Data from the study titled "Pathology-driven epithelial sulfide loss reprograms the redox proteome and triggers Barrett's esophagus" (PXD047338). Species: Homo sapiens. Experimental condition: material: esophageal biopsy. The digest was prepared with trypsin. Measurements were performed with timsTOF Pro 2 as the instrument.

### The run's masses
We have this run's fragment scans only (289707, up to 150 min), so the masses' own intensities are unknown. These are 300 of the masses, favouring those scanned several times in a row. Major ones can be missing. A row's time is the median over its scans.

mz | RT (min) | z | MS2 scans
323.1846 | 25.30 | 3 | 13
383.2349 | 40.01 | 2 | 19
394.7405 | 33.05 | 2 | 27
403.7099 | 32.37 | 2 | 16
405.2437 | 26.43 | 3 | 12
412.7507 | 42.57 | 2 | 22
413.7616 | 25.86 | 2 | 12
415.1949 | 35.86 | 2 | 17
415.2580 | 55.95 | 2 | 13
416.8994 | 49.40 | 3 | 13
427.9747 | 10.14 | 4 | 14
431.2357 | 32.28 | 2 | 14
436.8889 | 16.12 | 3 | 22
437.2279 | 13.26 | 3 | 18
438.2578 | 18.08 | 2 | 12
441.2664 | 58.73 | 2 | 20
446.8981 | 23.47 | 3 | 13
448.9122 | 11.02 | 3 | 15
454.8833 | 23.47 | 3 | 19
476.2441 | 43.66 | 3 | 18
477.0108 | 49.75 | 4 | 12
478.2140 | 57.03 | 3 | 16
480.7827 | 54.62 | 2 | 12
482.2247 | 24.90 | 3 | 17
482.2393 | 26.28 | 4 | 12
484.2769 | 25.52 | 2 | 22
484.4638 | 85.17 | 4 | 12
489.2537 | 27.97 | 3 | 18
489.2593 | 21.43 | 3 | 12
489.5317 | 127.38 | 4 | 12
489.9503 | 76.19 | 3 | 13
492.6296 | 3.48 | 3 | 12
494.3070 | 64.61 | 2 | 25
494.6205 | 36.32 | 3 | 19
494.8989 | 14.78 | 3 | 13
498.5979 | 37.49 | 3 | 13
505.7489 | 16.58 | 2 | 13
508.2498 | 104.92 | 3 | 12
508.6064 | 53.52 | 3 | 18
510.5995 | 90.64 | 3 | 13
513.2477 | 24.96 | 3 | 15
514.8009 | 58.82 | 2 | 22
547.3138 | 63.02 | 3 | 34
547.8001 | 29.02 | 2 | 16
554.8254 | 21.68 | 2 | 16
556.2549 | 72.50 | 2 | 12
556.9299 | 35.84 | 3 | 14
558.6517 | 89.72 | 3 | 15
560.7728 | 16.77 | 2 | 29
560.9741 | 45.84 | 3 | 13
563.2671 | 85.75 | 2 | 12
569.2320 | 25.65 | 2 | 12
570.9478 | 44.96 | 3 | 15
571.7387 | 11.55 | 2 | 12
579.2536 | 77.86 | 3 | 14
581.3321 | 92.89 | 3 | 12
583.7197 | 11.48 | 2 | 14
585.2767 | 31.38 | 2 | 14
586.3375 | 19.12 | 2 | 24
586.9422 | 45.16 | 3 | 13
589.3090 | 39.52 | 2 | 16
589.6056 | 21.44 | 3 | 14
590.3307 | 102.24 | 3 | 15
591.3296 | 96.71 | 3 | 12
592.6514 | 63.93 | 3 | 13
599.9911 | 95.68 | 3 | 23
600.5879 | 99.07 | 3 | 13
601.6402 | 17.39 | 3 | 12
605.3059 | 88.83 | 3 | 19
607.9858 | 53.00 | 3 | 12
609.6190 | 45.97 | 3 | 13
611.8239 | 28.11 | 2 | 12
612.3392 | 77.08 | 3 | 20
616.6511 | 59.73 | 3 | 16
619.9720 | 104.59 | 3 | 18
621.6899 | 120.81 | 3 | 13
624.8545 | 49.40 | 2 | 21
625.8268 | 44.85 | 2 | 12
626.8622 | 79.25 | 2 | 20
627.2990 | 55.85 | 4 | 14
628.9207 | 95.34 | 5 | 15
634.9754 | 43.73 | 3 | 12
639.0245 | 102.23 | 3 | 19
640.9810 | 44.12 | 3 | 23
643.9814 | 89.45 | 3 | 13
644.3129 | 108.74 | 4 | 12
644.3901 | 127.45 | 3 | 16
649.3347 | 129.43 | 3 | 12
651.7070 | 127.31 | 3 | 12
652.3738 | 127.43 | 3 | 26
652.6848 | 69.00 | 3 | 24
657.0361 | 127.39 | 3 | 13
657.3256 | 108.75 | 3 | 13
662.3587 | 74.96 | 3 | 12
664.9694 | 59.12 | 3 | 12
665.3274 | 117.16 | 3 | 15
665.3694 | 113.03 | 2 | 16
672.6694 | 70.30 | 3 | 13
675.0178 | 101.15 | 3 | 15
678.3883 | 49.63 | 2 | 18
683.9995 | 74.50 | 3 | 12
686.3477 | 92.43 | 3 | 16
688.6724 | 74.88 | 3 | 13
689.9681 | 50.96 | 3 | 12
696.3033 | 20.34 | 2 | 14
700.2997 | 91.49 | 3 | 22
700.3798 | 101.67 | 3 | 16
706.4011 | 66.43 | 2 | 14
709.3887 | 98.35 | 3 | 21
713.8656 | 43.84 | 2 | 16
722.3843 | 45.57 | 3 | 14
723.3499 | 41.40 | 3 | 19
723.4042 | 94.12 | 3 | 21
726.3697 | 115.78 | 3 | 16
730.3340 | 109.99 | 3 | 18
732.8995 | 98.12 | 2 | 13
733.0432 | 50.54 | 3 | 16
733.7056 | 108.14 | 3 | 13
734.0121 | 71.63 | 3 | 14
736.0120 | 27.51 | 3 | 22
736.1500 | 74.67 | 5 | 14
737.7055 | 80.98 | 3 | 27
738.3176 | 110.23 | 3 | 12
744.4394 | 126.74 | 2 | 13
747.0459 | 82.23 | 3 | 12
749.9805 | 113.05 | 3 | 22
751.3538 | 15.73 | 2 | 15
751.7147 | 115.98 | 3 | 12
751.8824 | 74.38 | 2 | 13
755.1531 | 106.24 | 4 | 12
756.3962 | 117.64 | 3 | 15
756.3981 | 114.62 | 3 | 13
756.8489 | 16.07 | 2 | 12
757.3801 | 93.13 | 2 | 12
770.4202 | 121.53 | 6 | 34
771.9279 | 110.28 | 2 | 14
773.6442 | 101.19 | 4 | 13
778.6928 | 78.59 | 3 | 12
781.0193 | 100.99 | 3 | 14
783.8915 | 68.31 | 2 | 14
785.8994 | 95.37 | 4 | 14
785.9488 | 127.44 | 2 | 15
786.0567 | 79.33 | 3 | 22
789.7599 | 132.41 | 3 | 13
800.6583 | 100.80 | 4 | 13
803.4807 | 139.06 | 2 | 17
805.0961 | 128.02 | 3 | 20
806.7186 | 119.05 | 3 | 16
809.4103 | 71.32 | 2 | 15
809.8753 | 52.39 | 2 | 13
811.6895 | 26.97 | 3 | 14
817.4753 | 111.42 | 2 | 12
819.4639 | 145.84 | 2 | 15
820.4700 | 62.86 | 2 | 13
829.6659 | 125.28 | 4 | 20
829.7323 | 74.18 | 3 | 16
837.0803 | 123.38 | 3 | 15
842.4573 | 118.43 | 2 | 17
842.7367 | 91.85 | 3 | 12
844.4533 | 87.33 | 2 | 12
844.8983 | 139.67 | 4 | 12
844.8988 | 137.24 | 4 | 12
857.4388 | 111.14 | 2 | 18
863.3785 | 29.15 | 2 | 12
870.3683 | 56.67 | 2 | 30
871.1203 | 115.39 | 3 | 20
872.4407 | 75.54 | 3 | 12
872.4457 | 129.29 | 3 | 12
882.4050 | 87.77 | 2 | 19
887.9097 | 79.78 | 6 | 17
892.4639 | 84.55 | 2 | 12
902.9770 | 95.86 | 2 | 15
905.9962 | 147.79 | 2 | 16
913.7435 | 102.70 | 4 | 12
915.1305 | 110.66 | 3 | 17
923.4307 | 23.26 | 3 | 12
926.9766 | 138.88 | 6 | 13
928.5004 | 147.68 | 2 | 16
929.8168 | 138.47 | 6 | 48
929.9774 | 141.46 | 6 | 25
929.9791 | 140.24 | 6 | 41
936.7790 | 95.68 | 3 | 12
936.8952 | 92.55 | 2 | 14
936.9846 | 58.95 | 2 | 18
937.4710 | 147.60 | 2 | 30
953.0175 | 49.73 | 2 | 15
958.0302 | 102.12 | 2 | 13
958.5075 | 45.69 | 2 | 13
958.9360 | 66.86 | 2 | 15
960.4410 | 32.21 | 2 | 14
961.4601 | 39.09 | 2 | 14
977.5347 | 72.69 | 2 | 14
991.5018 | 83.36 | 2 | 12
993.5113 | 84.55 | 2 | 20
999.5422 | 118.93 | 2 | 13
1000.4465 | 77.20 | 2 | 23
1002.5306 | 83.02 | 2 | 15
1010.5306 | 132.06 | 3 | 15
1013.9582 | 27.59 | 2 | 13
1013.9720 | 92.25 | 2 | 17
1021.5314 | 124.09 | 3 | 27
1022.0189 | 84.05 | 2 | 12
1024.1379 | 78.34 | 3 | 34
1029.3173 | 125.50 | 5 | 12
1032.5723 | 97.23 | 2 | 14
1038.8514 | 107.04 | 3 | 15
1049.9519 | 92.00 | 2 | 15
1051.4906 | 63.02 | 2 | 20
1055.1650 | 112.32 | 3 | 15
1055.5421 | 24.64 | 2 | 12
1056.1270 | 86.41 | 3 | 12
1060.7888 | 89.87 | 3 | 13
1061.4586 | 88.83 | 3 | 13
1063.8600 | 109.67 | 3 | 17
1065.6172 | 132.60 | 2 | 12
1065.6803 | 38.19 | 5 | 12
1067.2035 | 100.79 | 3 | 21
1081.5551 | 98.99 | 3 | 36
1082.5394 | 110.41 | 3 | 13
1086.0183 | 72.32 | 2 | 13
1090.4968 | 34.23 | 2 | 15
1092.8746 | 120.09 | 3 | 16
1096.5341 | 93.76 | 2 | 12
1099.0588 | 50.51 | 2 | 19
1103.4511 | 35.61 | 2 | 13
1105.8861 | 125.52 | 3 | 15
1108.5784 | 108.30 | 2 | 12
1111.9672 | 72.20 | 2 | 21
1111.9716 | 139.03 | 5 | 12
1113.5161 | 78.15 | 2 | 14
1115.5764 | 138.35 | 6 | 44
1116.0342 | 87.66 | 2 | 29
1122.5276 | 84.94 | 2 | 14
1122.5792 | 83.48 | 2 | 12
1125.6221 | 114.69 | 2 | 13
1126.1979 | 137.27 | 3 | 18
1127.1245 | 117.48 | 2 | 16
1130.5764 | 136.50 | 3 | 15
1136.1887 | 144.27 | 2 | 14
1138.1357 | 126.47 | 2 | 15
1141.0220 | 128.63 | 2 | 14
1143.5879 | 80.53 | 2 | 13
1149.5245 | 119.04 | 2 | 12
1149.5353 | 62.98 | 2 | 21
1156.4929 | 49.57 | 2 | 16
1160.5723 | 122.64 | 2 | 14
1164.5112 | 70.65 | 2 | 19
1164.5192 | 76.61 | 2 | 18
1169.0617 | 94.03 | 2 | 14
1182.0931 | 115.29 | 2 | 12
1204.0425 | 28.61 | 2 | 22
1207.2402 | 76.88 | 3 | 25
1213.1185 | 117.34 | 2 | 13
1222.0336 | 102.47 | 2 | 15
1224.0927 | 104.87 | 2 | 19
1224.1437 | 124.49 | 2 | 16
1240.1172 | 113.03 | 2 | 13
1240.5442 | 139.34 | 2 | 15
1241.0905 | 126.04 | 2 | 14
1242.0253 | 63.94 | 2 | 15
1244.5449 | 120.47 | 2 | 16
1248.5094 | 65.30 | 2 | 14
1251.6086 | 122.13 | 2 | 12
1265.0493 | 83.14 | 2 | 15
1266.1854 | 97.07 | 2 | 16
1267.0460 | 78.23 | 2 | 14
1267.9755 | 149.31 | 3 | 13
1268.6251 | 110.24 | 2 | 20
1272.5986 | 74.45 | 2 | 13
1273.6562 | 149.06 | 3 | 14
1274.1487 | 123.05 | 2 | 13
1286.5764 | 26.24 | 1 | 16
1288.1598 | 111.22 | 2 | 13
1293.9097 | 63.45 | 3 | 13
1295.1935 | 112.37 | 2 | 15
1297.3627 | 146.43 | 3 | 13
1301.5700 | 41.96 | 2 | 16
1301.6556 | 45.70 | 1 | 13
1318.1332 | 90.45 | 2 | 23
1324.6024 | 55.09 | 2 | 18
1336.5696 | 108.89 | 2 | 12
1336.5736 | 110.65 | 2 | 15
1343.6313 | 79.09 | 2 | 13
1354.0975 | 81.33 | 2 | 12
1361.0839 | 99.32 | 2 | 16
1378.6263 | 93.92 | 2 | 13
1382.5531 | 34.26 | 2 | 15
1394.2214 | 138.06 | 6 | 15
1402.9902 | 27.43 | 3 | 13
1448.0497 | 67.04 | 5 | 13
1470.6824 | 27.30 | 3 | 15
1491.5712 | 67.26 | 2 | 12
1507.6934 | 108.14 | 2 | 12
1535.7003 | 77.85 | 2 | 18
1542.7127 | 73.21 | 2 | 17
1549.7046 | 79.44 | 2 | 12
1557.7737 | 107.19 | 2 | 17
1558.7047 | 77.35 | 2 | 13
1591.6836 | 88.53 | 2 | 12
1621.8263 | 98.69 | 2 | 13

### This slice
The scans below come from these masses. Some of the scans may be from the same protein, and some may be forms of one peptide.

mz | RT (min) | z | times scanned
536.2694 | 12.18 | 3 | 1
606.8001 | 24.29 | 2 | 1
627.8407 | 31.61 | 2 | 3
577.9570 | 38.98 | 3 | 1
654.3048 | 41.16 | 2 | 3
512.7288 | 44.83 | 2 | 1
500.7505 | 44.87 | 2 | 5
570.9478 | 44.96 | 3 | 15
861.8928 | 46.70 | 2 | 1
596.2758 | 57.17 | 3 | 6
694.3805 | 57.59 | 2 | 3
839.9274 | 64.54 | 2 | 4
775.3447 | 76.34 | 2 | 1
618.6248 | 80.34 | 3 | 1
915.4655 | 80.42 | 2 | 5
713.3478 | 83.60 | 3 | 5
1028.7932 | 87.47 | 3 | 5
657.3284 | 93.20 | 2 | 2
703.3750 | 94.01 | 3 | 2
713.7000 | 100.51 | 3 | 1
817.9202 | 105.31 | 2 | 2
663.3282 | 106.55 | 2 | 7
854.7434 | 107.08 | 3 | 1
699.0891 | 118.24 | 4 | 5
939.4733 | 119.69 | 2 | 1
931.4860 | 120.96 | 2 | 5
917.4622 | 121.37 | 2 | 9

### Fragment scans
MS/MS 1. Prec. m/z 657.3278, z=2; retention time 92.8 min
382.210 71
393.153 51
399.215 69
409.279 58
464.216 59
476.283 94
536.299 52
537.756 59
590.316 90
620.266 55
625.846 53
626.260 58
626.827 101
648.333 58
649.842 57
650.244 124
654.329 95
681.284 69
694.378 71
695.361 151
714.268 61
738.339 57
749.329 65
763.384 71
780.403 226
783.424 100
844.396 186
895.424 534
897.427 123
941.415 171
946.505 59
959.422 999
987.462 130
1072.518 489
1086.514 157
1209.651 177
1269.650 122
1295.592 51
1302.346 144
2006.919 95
Ranked matches:
1. AGLIDW(+3.99)NM(+15.99)FVK (0.40)
Protein: Periplakin (PPL, O60437), if the peptide is right
Matched peaks:
654.33	y(5)
844.40	y(6)
959.42	y(7)
1072.52	y(8)
476.28	y(4)-CH4SO
780.40	y(6)-CH4SO
941.42	y(7)-H2O
648.33	precursor-H2O++

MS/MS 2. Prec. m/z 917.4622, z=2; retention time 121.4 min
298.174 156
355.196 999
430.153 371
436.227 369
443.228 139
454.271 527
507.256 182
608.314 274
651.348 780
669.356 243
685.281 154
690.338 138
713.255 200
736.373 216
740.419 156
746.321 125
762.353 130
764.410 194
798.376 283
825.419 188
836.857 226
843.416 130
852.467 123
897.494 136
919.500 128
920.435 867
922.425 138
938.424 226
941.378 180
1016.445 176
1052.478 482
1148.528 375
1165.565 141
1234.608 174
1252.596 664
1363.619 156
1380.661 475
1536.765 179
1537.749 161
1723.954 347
Ranked matches:
1. QWQQHIQSEKHKEK (0.30)
Matched peaks:
1148.53	b(9)-NH3

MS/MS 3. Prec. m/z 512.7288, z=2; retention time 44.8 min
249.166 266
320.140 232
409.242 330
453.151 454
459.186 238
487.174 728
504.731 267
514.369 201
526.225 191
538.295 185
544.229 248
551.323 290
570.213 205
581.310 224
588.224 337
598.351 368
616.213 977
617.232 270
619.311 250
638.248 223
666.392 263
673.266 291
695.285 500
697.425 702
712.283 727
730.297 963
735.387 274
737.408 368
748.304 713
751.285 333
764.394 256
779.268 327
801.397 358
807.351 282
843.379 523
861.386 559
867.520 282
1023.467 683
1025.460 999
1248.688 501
Ranked matches:
1. YLGEEYVK, carrying an aluminium ion in place of three protons (+23.958 Da) at an undetermined site (0.90)
Protein: Serotransferrin (TF, P02787)
Matched peaks:
409.24	y(3)
748.30	y(6)
861.39	y(7)
487.17	b(4)
616.21	b(5)
673.27	y(5)-H2O
730.30	y(6)-H2O
843.38	y(7)-H2O
588.22	a(5)
453.15	int. LGE(+23.96)E

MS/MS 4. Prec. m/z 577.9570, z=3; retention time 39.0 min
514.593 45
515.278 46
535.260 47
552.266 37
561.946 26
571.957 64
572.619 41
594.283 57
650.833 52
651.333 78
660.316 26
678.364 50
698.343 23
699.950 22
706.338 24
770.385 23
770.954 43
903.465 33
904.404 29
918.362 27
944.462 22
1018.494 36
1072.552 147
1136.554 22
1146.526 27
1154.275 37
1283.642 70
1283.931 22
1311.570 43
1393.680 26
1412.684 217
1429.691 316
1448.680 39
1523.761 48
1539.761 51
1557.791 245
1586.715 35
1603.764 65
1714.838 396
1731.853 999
Ranked matches:
1. SSKELDFLREENHK (0.90)
Protein: Periplakin (PPL, O60437)
Matched peaks:
1072.55	y(8)
594.28	y(9)++
650.83	y(10)++
1429.69	y(11)
1557.79	y(12)
660.32	b(6)
1448.68	b(12)
1283.64	y(10)-NH3
1412.68	y(11)-NH3
706.34	y(11)-H2O++
1539.76	y(12)-H2O
770.39	y(12)-H2O++
571.96	precursor-H2O+++
1731.85	precursor
651.33	y(10)++ isotope

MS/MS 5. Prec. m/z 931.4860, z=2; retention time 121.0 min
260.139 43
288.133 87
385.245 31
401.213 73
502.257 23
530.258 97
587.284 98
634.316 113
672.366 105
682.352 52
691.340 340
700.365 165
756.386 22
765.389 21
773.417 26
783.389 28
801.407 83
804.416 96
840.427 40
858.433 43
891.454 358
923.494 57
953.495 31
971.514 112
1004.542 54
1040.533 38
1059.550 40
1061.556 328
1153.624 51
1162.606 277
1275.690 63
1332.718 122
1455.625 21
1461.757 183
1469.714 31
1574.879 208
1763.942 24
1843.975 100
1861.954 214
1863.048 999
Ranked matches:
1. TWIEGLTGLSIGPDFQK (0.99)
Protein: Calponin-2 (CNN2, Q99439)
Matched peaks:
634.32	y(5)
691.34	y(6)
804.42	y(7)
891.45	y(8)
1004.54	y(9)
1061.56	y(10)
1162.61	y(11)
1275.69	y(12)
1332.72	y(13)
1461.76	y(14)
288.13	b(2)
401.21	b(3)
530.26	b(4)
587.28	b(5)
700.37	b(6)
801.41	b(7)
858.43	b(8)
971.51	b(9)
682.35	b(6)-H2O
783.39	b(7)-H2O
840.43	b(8)-H2O
953.50	b(9)-H2O
1040.53	b(10)-H2O
1153.62	b(11)-H2O
260.14	a(2)
672.37	a(6)
773.42	a(7)
1861.95	precursor
385.25	int. LTGL

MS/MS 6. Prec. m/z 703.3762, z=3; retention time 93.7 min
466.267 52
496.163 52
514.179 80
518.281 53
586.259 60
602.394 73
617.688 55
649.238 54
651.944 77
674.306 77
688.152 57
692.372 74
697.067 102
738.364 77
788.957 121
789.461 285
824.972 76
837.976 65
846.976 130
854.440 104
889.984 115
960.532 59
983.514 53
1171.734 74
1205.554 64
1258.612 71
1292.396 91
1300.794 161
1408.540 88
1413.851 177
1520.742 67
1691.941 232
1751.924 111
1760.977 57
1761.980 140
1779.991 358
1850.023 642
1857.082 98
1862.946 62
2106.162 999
Ranked matches:
1. EEASDYLELDTIKNLVKK (0.90)
Protein: Endoplasmin (HSP90B1, P14625)
Matched peaks:
1171.73	y(10)
1300.79	y(11)
1413.85	y(12)
788.96	y(13)++
1691.94	y(14)
889.98	y(15)++
1850.02	y(16)
837.98	y(14)-NH3++
1760.98	y(15)-H2O
1761.98	y(15)-NH3
514.18	b(5)-H2O

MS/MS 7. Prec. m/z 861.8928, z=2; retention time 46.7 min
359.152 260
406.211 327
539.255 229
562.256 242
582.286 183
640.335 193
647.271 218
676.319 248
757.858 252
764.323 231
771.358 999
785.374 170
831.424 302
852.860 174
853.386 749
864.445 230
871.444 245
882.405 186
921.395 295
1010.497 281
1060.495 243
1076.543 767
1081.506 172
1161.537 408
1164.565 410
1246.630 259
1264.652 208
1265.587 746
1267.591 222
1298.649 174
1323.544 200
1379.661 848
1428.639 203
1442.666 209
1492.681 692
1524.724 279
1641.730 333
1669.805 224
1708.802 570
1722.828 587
Ranked matches:
1. AQAYQTGKDISTNYY (0.70)
Protein: Endoplasmin (HSP90B1, P14625), if the peptide is right
Matched peaks:
647.27	y(5)
1060.50	y(9)
1161.54	y(10)
562.26	b(5)
1076.54	b(10)
582.29	b(11)++
771.36	b(14)++
1246.63	b(12)-H2O
1524.72	b(14)-NH3
853.39	precursor-NH3++

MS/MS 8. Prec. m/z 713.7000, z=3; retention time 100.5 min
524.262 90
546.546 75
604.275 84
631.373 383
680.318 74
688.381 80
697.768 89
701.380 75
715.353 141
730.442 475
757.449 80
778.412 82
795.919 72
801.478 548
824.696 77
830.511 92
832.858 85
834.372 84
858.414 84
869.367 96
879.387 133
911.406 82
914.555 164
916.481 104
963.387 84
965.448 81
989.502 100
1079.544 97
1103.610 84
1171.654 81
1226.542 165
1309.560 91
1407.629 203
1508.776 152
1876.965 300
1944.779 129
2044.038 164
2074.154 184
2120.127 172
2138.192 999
Ranked matches:
1. YVN(+0.98)KDM(+15.99)SIQELAVLVSGQK (0.60)
2. YVNKDM(+15.99)SIQELAVLVSGQK with an M+1 precursor (0.05)
3. YVNKDM(+15.99)SIQ(+0.98)ELAVLVSGQK (0.05)
Protein: Periplakin (PPL, O60437), if the peptide is right
Matched peaks under the best match:
631.37	y(6)
730.44	y(7)
801.48	y(8)
914.56	y(9)
1171.65	y(11)
1876.97	y(17)
604.28	b(10)-H2O++

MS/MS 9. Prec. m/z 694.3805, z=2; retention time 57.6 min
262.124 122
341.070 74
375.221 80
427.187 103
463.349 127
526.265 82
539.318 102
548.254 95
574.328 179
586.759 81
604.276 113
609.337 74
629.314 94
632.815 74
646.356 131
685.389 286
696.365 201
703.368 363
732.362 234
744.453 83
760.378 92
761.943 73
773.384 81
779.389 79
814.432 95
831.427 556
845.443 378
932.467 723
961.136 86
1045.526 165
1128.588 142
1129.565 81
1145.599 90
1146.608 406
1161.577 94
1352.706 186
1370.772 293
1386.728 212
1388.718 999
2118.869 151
Ranked matches:
1. QLTLTQEALQSR (0.90)
Protein: Golgin subfamily A member 3 (GOLGA3, Q08378)
Matched peaks:
574.33	y(5)
703.37	y(6)
831.43	y(7)
932.47	y(8)
1146.61	y(10)
685.39	b(6)
814.43	b(7)
1128.59	y(10)-H2O
1129.57	y(10)-NH3
539.32	b(5)-H2O

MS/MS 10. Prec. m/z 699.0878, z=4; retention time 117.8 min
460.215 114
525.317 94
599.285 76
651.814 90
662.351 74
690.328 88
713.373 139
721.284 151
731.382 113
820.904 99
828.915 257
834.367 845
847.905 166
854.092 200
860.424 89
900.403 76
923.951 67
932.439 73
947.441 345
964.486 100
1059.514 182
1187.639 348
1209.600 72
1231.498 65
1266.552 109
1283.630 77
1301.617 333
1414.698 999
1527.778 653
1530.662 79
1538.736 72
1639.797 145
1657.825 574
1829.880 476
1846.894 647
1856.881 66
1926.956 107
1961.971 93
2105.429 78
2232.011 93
Ranked matches:
1. SM(+15.99)GGKEDLIW(+3.99)ELLNQAQEHFGKDK (0.40)
Protein: Serotransferrin (TF, P02787), if the peptide is right
Matched peaks:
731.38	y(6)
860.42	y(7)
1059.51	y(9)
1301.62	y(11)
1414.70	y(12)
1527.78	y(13)
828.92	y(14)++
1846.89	y(15)
923.95	y(15)++
721.28	b(7)
834.37	b(8)
947.44	b(9)
1266.55	b(11)
690.33	b(12)++
713.37	y(6)-H2O
1639.80	y(14)-NH3
1829.88	y(15)-NH3

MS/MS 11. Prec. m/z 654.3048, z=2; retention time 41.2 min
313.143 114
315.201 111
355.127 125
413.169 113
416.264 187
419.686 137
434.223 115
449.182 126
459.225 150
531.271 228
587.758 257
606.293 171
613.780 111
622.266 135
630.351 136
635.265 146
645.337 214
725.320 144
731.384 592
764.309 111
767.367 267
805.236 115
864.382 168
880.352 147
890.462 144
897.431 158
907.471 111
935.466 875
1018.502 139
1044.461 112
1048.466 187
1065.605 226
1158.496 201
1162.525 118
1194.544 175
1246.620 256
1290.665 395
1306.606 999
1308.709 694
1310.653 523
Ranked matches:
1. EGGEGFTVDTPAK (0.90)
Protein: Biorientation of chromosomes in cell division protein 1-like 1 (BOD1L1, Q8NFC6)
Matched peaks:
315.20	y(3)
531.27	y(5)
630.35	y(6)
731.38	y(7)
935.47	y(9)
355.13	b(4)-H2O

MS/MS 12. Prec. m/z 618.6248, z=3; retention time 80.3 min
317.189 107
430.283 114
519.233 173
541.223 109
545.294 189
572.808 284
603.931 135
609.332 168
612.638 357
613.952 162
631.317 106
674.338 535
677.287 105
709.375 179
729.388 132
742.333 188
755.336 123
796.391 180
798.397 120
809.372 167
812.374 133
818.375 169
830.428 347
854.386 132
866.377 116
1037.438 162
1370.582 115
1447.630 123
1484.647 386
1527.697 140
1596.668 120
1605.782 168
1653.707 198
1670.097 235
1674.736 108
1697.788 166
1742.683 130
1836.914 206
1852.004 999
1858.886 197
Ranked matches:
1. GVGIISEGNETVEDIAAR, carrying an aluminium ion in place of three protons (+23.958 Da) at an undetermined site (0.40)
Protein: Sodium/potassium-transporting ATPase subunit alpha-1 (ATP1A1, P05023) (or a close relative), if the peptide is right
Matched peaks:
317.19	y(3)
430.28	y(4)
545.29	y(5)
674.34	y(6)
1527.70	y(14)
1697.79	y(16)
755.34	y(14)-H2O++
812.37	y(15)-NH3++
612.64	precursor-H2O+++

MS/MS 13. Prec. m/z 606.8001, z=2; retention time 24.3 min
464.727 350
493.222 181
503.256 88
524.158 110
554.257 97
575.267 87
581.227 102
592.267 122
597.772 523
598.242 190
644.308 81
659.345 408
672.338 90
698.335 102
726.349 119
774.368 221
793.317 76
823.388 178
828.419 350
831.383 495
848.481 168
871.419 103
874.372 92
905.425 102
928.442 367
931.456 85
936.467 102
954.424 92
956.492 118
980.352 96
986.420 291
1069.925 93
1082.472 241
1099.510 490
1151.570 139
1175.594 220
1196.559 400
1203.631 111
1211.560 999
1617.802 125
Ranked matches:
1. IGGGPGDAADVQR (0.90)
Protein: Ribosomal protein S6 kinase beta-2 (RPS6KB2, Q9UBS0)
Matched peaks:
659.35	y(6)
774.37	y(7)
831.38	y(8)
928.44	y(9)
464.73	y(9)++
1099.51	y(12)
554.26	b(7)
1082.47	y(12)-NH3

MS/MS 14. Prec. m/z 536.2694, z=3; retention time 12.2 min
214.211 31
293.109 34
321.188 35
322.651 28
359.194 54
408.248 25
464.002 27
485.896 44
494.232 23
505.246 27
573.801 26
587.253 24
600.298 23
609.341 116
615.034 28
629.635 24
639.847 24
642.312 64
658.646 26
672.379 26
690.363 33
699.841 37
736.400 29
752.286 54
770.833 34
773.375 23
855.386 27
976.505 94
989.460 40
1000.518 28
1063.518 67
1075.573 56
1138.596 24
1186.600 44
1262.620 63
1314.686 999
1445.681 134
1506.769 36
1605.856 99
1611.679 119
Ranked matches:
1. YEPAAVSEQGDKKGK (0.90)
Protein: Sodium/potassium-transporting ATPase subunit alpha-1 (ATP1A1, P05023)
Matched peaks:
976.51	y(9)
1075.57	y(10)
573.80	y(11)++
1314.69	y(13)
293.11	b(2)

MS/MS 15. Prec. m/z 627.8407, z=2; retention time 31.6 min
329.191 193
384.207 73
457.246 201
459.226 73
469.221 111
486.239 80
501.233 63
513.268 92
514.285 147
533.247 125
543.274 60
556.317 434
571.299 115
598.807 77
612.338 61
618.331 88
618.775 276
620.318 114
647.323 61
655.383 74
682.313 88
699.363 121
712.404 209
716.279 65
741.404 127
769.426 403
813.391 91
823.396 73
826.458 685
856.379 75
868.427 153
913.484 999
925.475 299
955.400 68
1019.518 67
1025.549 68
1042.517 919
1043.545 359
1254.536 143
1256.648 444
Ranked matches: unknown

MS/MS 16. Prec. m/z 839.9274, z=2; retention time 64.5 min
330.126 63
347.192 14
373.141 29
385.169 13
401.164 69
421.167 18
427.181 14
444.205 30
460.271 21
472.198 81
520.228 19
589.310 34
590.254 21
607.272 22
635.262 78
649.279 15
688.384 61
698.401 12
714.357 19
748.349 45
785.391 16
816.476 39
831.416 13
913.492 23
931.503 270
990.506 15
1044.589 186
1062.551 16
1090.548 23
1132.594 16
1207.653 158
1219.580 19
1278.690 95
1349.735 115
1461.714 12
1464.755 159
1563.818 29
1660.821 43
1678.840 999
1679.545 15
Ranked matches:
1. DVDAAFMNKVELQAK (0.90)
Protein: Keratin, type II cytoskeletal 2 oral (KRT76, Q01546) (or a close relative), a common contaminant
Matched peaks:
1207.65	y(10)
1278.69	y(11)
1349.74	y(12)
1464.76	y(13)
1563.82	y(14)
330.13	b(3)
401.16	b(4)
472.20	b(5)
1461.71	b(13)
831.42	precursor-NH3++
1678.84	precursor

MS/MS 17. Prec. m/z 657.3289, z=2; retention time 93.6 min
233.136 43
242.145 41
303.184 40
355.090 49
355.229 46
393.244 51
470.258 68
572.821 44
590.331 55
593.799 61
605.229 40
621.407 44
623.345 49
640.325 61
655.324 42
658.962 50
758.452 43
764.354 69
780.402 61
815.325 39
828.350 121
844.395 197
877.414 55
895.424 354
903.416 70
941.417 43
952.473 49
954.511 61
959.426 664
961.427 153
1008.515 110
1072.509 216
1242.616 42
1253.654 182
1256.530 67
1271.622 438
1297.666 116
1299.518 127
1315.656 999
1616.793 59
Ranked matches:
1. AGLIDW(+3.99)NM(+15.99)FVK (0.85)
Protein: Periplakin (PPL, O60437)
Matched peaks:
393.24	y(3)
844.40	y(6)
959.43	y(7)
1072.51	y(8)
1242.62	y(10)
242.15	b(3)
355.23	b(4)
470.26	b(5)
780.40	y(6)-CH4SO
895.42	y(7)-CH4SO
941.42	y(7)-H2O
1008.52	y(8)-CH4SO

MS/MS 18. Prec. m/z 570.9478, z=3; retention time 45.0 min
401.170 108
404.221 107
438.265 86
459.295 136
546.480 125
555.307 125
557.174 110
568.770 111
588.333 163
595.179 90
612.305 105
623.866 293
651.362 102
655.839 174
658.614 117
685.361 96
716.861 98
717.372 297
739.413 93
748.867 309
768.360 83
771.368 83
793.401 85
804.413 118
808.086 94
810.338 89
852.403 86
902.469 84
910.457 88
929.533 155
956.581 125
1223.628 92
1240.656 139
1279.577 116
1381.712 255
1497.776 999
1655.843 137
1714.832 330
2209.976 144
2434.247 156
Ranked matches:
1. DVDAAYM(+15.99)NKVELQAK (0.75)
2. DVDAAFM(+31.99)NKVELQAK (0.05)
3. DVDSAYMNKVELQAK (0.05)
Different peptides fit this precursor.
Protein: Keratin, type II cytoskeletal 6A (KRT6A, P02538) (or a close relative), a common contaminant, if the peptide is right
Matched peaks under the best match:
459.30	y(4)
588.33	y(5)
929.53	y(8)
655.84	y(11)++
1381.71	y(12)
748.87	y(13)++
401.17	b(4)

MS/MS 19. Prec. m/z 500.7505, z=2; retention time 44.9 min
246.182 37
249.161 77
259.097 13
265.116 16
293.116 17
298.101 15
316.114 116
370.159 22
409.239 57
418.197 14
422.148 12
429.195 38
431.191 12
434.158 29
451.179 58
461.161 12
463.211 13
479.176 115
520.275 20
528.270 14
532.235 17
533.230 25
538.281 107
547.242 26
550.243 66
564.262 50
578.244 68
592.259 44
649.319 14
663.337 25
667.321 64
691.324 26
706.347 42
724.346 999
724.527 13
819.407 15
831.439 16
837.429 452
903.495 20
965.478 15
Compared with scan 3, this peptide measures about 23.96 Da lighter. Shared peaks include scan 3's y(3). Moved by the same mass: scan 3's b(4) to 463.21, b(5) to 592.26, y(6) to 724.35, y(7) to 837.43.
Ranked matches:
1. YLGEEYVK (0.99)
Protein: Serotransferrin (TF, P02787)
Matched peaks:
246.18	y(2)
409.24	y(3)
538.28	y(4)
667.32	y(5)
724.35	y(6)
837.43	y(7)
463.21	b(4)
592.26	b(5)
520.28	y(4)-H2O
649.32	y(5)-H2O
706.35	y(6)-H2O
819.41	y(7)-H2O
249.16	a(2)
564.26	a(5)
429.20	int. LGEE
479.18	int. GEEY

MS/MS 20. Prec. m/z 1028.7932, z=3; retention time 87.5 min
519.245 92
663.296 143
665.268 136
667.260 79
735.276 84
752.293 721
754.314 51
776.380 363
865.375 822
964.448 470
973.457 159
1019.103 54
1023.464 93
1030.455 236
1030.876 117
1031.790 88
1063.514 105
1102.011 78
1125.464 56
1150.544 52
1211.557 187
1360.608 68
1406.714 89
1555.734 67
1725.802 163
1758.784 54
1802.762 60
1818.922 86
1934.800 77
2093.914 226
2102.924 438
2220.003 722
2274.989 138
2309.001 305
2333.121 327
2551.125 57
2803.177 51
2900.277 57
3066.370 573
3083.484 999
Ranked matches: unknown

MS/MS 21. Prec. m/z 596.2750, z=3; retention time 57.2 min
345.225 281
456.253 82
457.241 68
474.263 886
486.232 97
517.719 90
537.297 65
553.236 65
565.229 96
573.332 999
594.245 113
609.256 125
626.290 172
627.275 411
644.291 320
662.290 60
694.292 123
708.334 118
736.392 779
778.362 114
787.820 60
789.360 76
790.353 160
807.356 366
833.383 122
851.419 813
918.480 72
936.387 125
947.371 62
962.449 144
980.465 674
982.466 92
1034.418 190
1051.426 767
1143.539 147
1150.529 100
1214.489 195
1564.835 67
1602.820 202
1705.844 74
Ranked matches:
1. NKDQGTYEDYVEGLR (0.99)
Protein: Myosin light polypeptide 6 (MYL6, P60660)
Matched peaks:
345.23	y(3)
474.26	y(4)
573.33	y(5)
736.39	y(6)
851.42	y(7)
980.47	y(8)
1143.54	y(9)
486.23	b(4)
644.29	b(6)
807.36	b(7)
936.39	b(8)
1051.43	b(9)
1214.49	b(10)
456.25	y(4)-H2O
457.24	y(4)-NH3
962.45	y(8)-H2O
626.29	b(6)-H2O
627.28	b(6)-NH3
789.36	b(7)-H2O
1034.42	b(9)-NH3

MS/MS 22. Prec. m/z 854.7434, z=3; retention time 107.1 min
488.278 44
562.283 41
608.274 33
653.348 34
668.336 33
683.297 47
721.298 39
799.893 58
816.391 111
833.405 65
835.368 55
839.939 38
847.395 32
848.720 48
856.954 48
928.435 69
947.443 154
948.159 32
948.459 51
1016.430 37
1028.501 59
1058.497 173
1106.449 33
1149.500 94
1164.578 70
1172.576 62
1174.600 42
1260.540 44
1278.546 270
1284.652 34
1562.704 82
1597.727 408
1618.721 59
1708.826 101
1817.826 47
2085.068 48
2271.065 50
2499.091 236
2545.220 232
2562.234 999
Ranked matches:
1. SMGGKEDLIW(+31.99)ELLNQAQEHFGK (0.35)
Protein: Serotransferrin (TF, P02787), if the peptide is right
Matched peaks:
816.39	y(7)
1058.50	y(9)
1284.65	y(11)
1172.58	y(20)++
1149.50	b(10)
1278.55	b(11)
1817.83	b(16)
1260.54	b(11)-H2O
848.72	precursor-H2O+++

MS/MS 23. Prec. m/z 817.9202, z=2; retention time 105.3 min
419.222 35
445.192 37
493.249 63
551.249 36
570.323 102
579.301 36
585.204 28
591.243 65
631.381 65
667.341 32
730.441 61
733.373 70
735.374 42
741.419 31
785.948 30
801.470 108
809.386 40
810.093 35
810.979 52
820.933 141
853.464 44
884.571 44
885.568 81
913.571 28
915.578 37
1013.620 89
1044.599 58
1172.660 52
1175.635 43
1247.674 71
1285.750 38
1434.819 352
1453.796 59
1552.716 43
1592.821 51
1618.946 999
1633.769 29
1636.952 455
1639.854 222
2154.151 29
Ranked matches: none found

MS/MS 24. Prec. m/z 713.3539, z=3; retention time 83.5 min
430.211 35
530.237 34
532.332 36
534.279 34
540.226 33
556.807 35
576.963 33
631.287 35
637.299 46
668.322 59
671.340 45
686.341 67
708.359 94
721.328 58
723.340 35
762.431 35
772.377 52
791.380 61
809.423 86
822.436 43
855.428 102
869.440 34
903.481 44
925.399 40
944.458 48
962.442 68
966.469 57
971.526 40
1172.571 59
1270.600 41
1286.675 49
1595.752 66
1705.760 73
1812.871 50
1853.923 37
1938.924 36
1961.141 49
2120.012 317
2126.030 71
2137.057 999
Ranked matches: no peptide assigned

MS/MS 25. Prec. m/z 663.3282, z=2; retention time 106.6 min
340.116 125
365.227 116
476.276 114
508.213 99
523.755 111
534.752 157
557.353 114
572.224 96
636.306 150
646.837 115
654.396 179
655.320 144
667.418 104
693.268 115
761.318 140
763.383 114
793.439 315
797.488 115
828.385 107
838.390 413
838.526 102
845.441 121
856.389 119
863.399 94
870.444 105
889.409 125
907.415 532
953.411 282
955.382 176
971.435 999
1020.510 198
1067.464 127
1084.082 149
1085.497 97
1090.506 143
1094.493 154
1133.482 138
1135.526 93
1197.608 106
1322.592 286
Ranked matches:
1. AGLIDWNM(+31.99)FVK (0.20)
2. AGLIDW(+31.99)NMFVK (0.20)
Localization is not certain.
Protein: Periplakin (PPL, O60437), if the peptide is right
Matched peaks under the best match:
856.39	y(6)
971.44	y(7)
1197.61	y(9)
953.41	y(7)-H2O

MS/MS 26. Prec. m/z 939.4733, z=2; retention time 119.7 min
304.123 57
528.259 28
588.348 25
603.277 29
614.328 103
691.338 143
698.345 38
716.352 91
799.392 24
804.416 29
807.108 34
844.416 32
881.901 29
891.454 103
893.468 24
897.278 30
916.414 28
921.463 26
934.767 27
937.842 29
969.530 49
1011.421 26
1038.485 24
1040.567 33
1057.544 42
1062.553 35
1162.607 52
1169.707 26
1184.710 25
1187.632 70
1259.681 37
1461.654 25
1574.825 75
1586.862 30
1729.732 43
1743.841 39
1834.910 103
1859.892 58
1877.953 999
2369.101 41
Ranked matches:
1. TW(+15.99)IEGLTGLSIGPDFQK (0.40)
Protein: Calponin-2 (CNN2, Q99439), if the peptide is right
Matched peaks:
691.34	y(6)
804.42	y(7)
891.45	y(8)
1162.61	y(11)
1574.83	y(15)
603.28	b(5)
716.35	b(6)
1187.63	b(11)
698.35	b(6)-H2O
799.39	b(7)-H2O
1877.95	precursor

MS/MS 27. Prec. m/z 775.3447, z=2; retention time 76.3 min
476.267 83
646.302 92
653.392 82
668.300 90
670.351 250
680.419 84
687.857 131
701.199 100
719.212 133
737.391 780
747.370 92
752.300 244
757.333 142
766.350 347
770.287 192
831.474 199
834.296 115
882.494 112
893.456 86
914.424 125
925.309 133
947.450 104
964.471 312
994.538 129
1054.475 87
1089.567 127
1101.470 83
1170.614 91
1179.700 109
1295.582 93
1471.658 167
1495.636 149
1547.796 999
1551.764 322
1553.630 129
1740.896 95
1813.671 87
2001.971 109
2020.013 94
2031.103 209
Ranked matches:
1. EEASDYLELDTIK with an aluminium ion in place of three protons (+23.958 Da); the site is not settled (0.40)
Protein: Endoplasmin (HSP90B1, P14625), if the peptide is right
Matched peaks:
476.27	y(4)
831.47	y(7)
994.54	y(8)
646.30	y(11)++
719.21	b(6)
701.20	b(6)-H2O

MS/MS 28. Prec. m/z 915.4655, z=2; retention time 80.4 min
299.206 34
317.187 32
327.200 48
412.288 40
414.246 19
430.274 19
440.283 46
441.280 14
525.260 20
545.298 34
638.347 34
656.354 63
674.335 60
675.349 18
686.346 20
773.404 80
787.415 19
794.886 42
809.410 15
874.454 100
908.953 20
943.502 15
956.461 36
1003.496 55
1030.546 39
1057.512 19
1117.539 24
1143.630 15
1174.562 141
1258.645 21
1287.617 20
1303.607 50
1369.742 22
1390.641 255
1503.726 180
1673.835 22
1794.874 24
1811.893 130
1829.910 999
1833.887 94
Ranked matches:
1. GVGIISEGNETVEDIAAR (0.99)
Protein: Sodium/potassium-transporting ATPase subunit alpha-1 (ATP1A1, P05023) (or a close relative)
Matched peaks:
317.19	y(3)
430.27	y(4)
545.30	y(5)
674.34	y(6)
773.40	y(7)
874.45	y(8)
1003.50	y(9)
1117.54	y(10)
1174.56	y(11)
1303.61	y(12)
1390.64	y(13)
1503.73	y(14)
1673.84	y(16)
327.20	b(4)
440.28	b(5)
656.35	b(7)
956.46	b(10)
1057.51	b(11)
638.35	b(7)-H2O
809.41	b(9)-H2O
299.21	a(4)
412.29	a(5)
1829.91	precursor

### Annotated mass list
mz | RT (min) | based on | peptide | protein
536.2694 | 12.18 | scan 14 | YEPAAVSEQGDKKGK | ATP1A1
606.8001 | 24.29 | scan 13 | IGGGPGDAADVQR | RPS6KB2
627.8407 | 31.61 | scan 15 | unknown | -
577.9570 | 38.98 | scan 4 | SSKELDFLREENHK | PPL
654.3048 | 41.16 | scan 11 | EGGEGFTVDTPAK | BOD1L1
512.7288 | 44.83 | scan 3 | YLGEEYVK plus an aluminium ion in place of three protons (+23.958 Da), site not determined | TF
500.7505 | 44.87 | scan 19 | YLGEEYVK | TF
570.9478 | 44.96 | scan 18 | DVDAAYM(+15.99)NKVELQAK (uncertain) | KRT6A (or a close relative), a contaminant, if the peptide is right
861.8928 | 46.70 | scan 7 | AQAYQTGKDISTNYY (uncertain) | HSP90B1, if the peptide is right
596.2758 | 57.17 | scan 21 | NKDQGTYEDYVEGLR | MYL6
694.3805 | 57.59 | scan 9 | QLTLTQEALQSR | GOLGA3
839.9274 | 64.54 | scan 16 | DVDAAFMNKVELQAK | KRT76 (or a close relative), a contaminant
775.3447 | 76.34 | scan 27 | EEASDYLELDTIK and an aluminium ion in place of three protons (+23.958 Da), position not fixed by the fragments (only a guess) | HSP90B1, if the peptide is right
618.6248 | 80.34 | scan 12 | GVGIISEGNETVEDIAAR and an aluminium ion in place of three protons (+23.958 Da), position not fixed by the fragments (only a guess) | ATP1A1 (or a close relative), if the peptide is right
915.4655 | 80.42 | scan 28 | GVGIISEGNETVEDIAAR | ATP1A1 (or a close relative)
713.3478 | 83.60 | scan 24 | unknown | -
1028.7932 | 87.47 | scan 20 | unknown | -
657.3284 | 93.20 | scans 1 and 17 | AGLIDW(+3.99)NM(+15.99)FVK | PPL
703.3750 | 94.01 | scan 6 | EEASDYLELDTIKNLVKK | HSP90B1
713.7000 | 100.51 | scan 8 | YVN(+0.98)KDM(+15.99)SIQELAVLVSGQK (uncertain) | PPL, if the peptide is right
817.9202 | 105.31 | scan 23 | unknown | -
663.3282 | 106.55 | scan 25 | AGLIDWNM(+31.99)FVK (only a guess) | PPL, if the peptide is right
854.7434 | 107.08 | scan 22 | SMGGKEDLIW(+31.99)ELLNQAQEHFGK (only a guess) | TF, if the peptide is right
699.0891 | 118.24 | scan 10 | SM(+15.99)GGKEDLIW(+3.99)ELLNQAQEHFGKDK (only a guess) | TF, if the peptide is right
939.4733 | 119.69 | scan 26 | TW(+15.99)IEGLTGLSIGPDFQK (only a guess) | CNN2, if the peptide is right
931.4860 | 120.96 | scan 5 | TWIEGLTGLSIGPDFQK | CNN2
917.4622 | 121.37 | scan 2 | QWQQHIQSEKHKEK (only a guess) | -

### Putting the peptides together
- Scans 4 and 17: 2 peptides of Periplakin (PPL, O60437). These scans cover residues 1554-1567 and 1677-1687 of its 1756 residues. Scans 1, 8 and 25 may belong here too.
- Scans 14 and 28: 2 peptides of Sodium/potassium-transporting ATPase subunit alpha-1 (ATP1A1, P05023). These scans cover residues 10-24 and 630-647 of its 1023 residues. 1 of the peptides could also come from a close relative. Scan 12 may belong here too.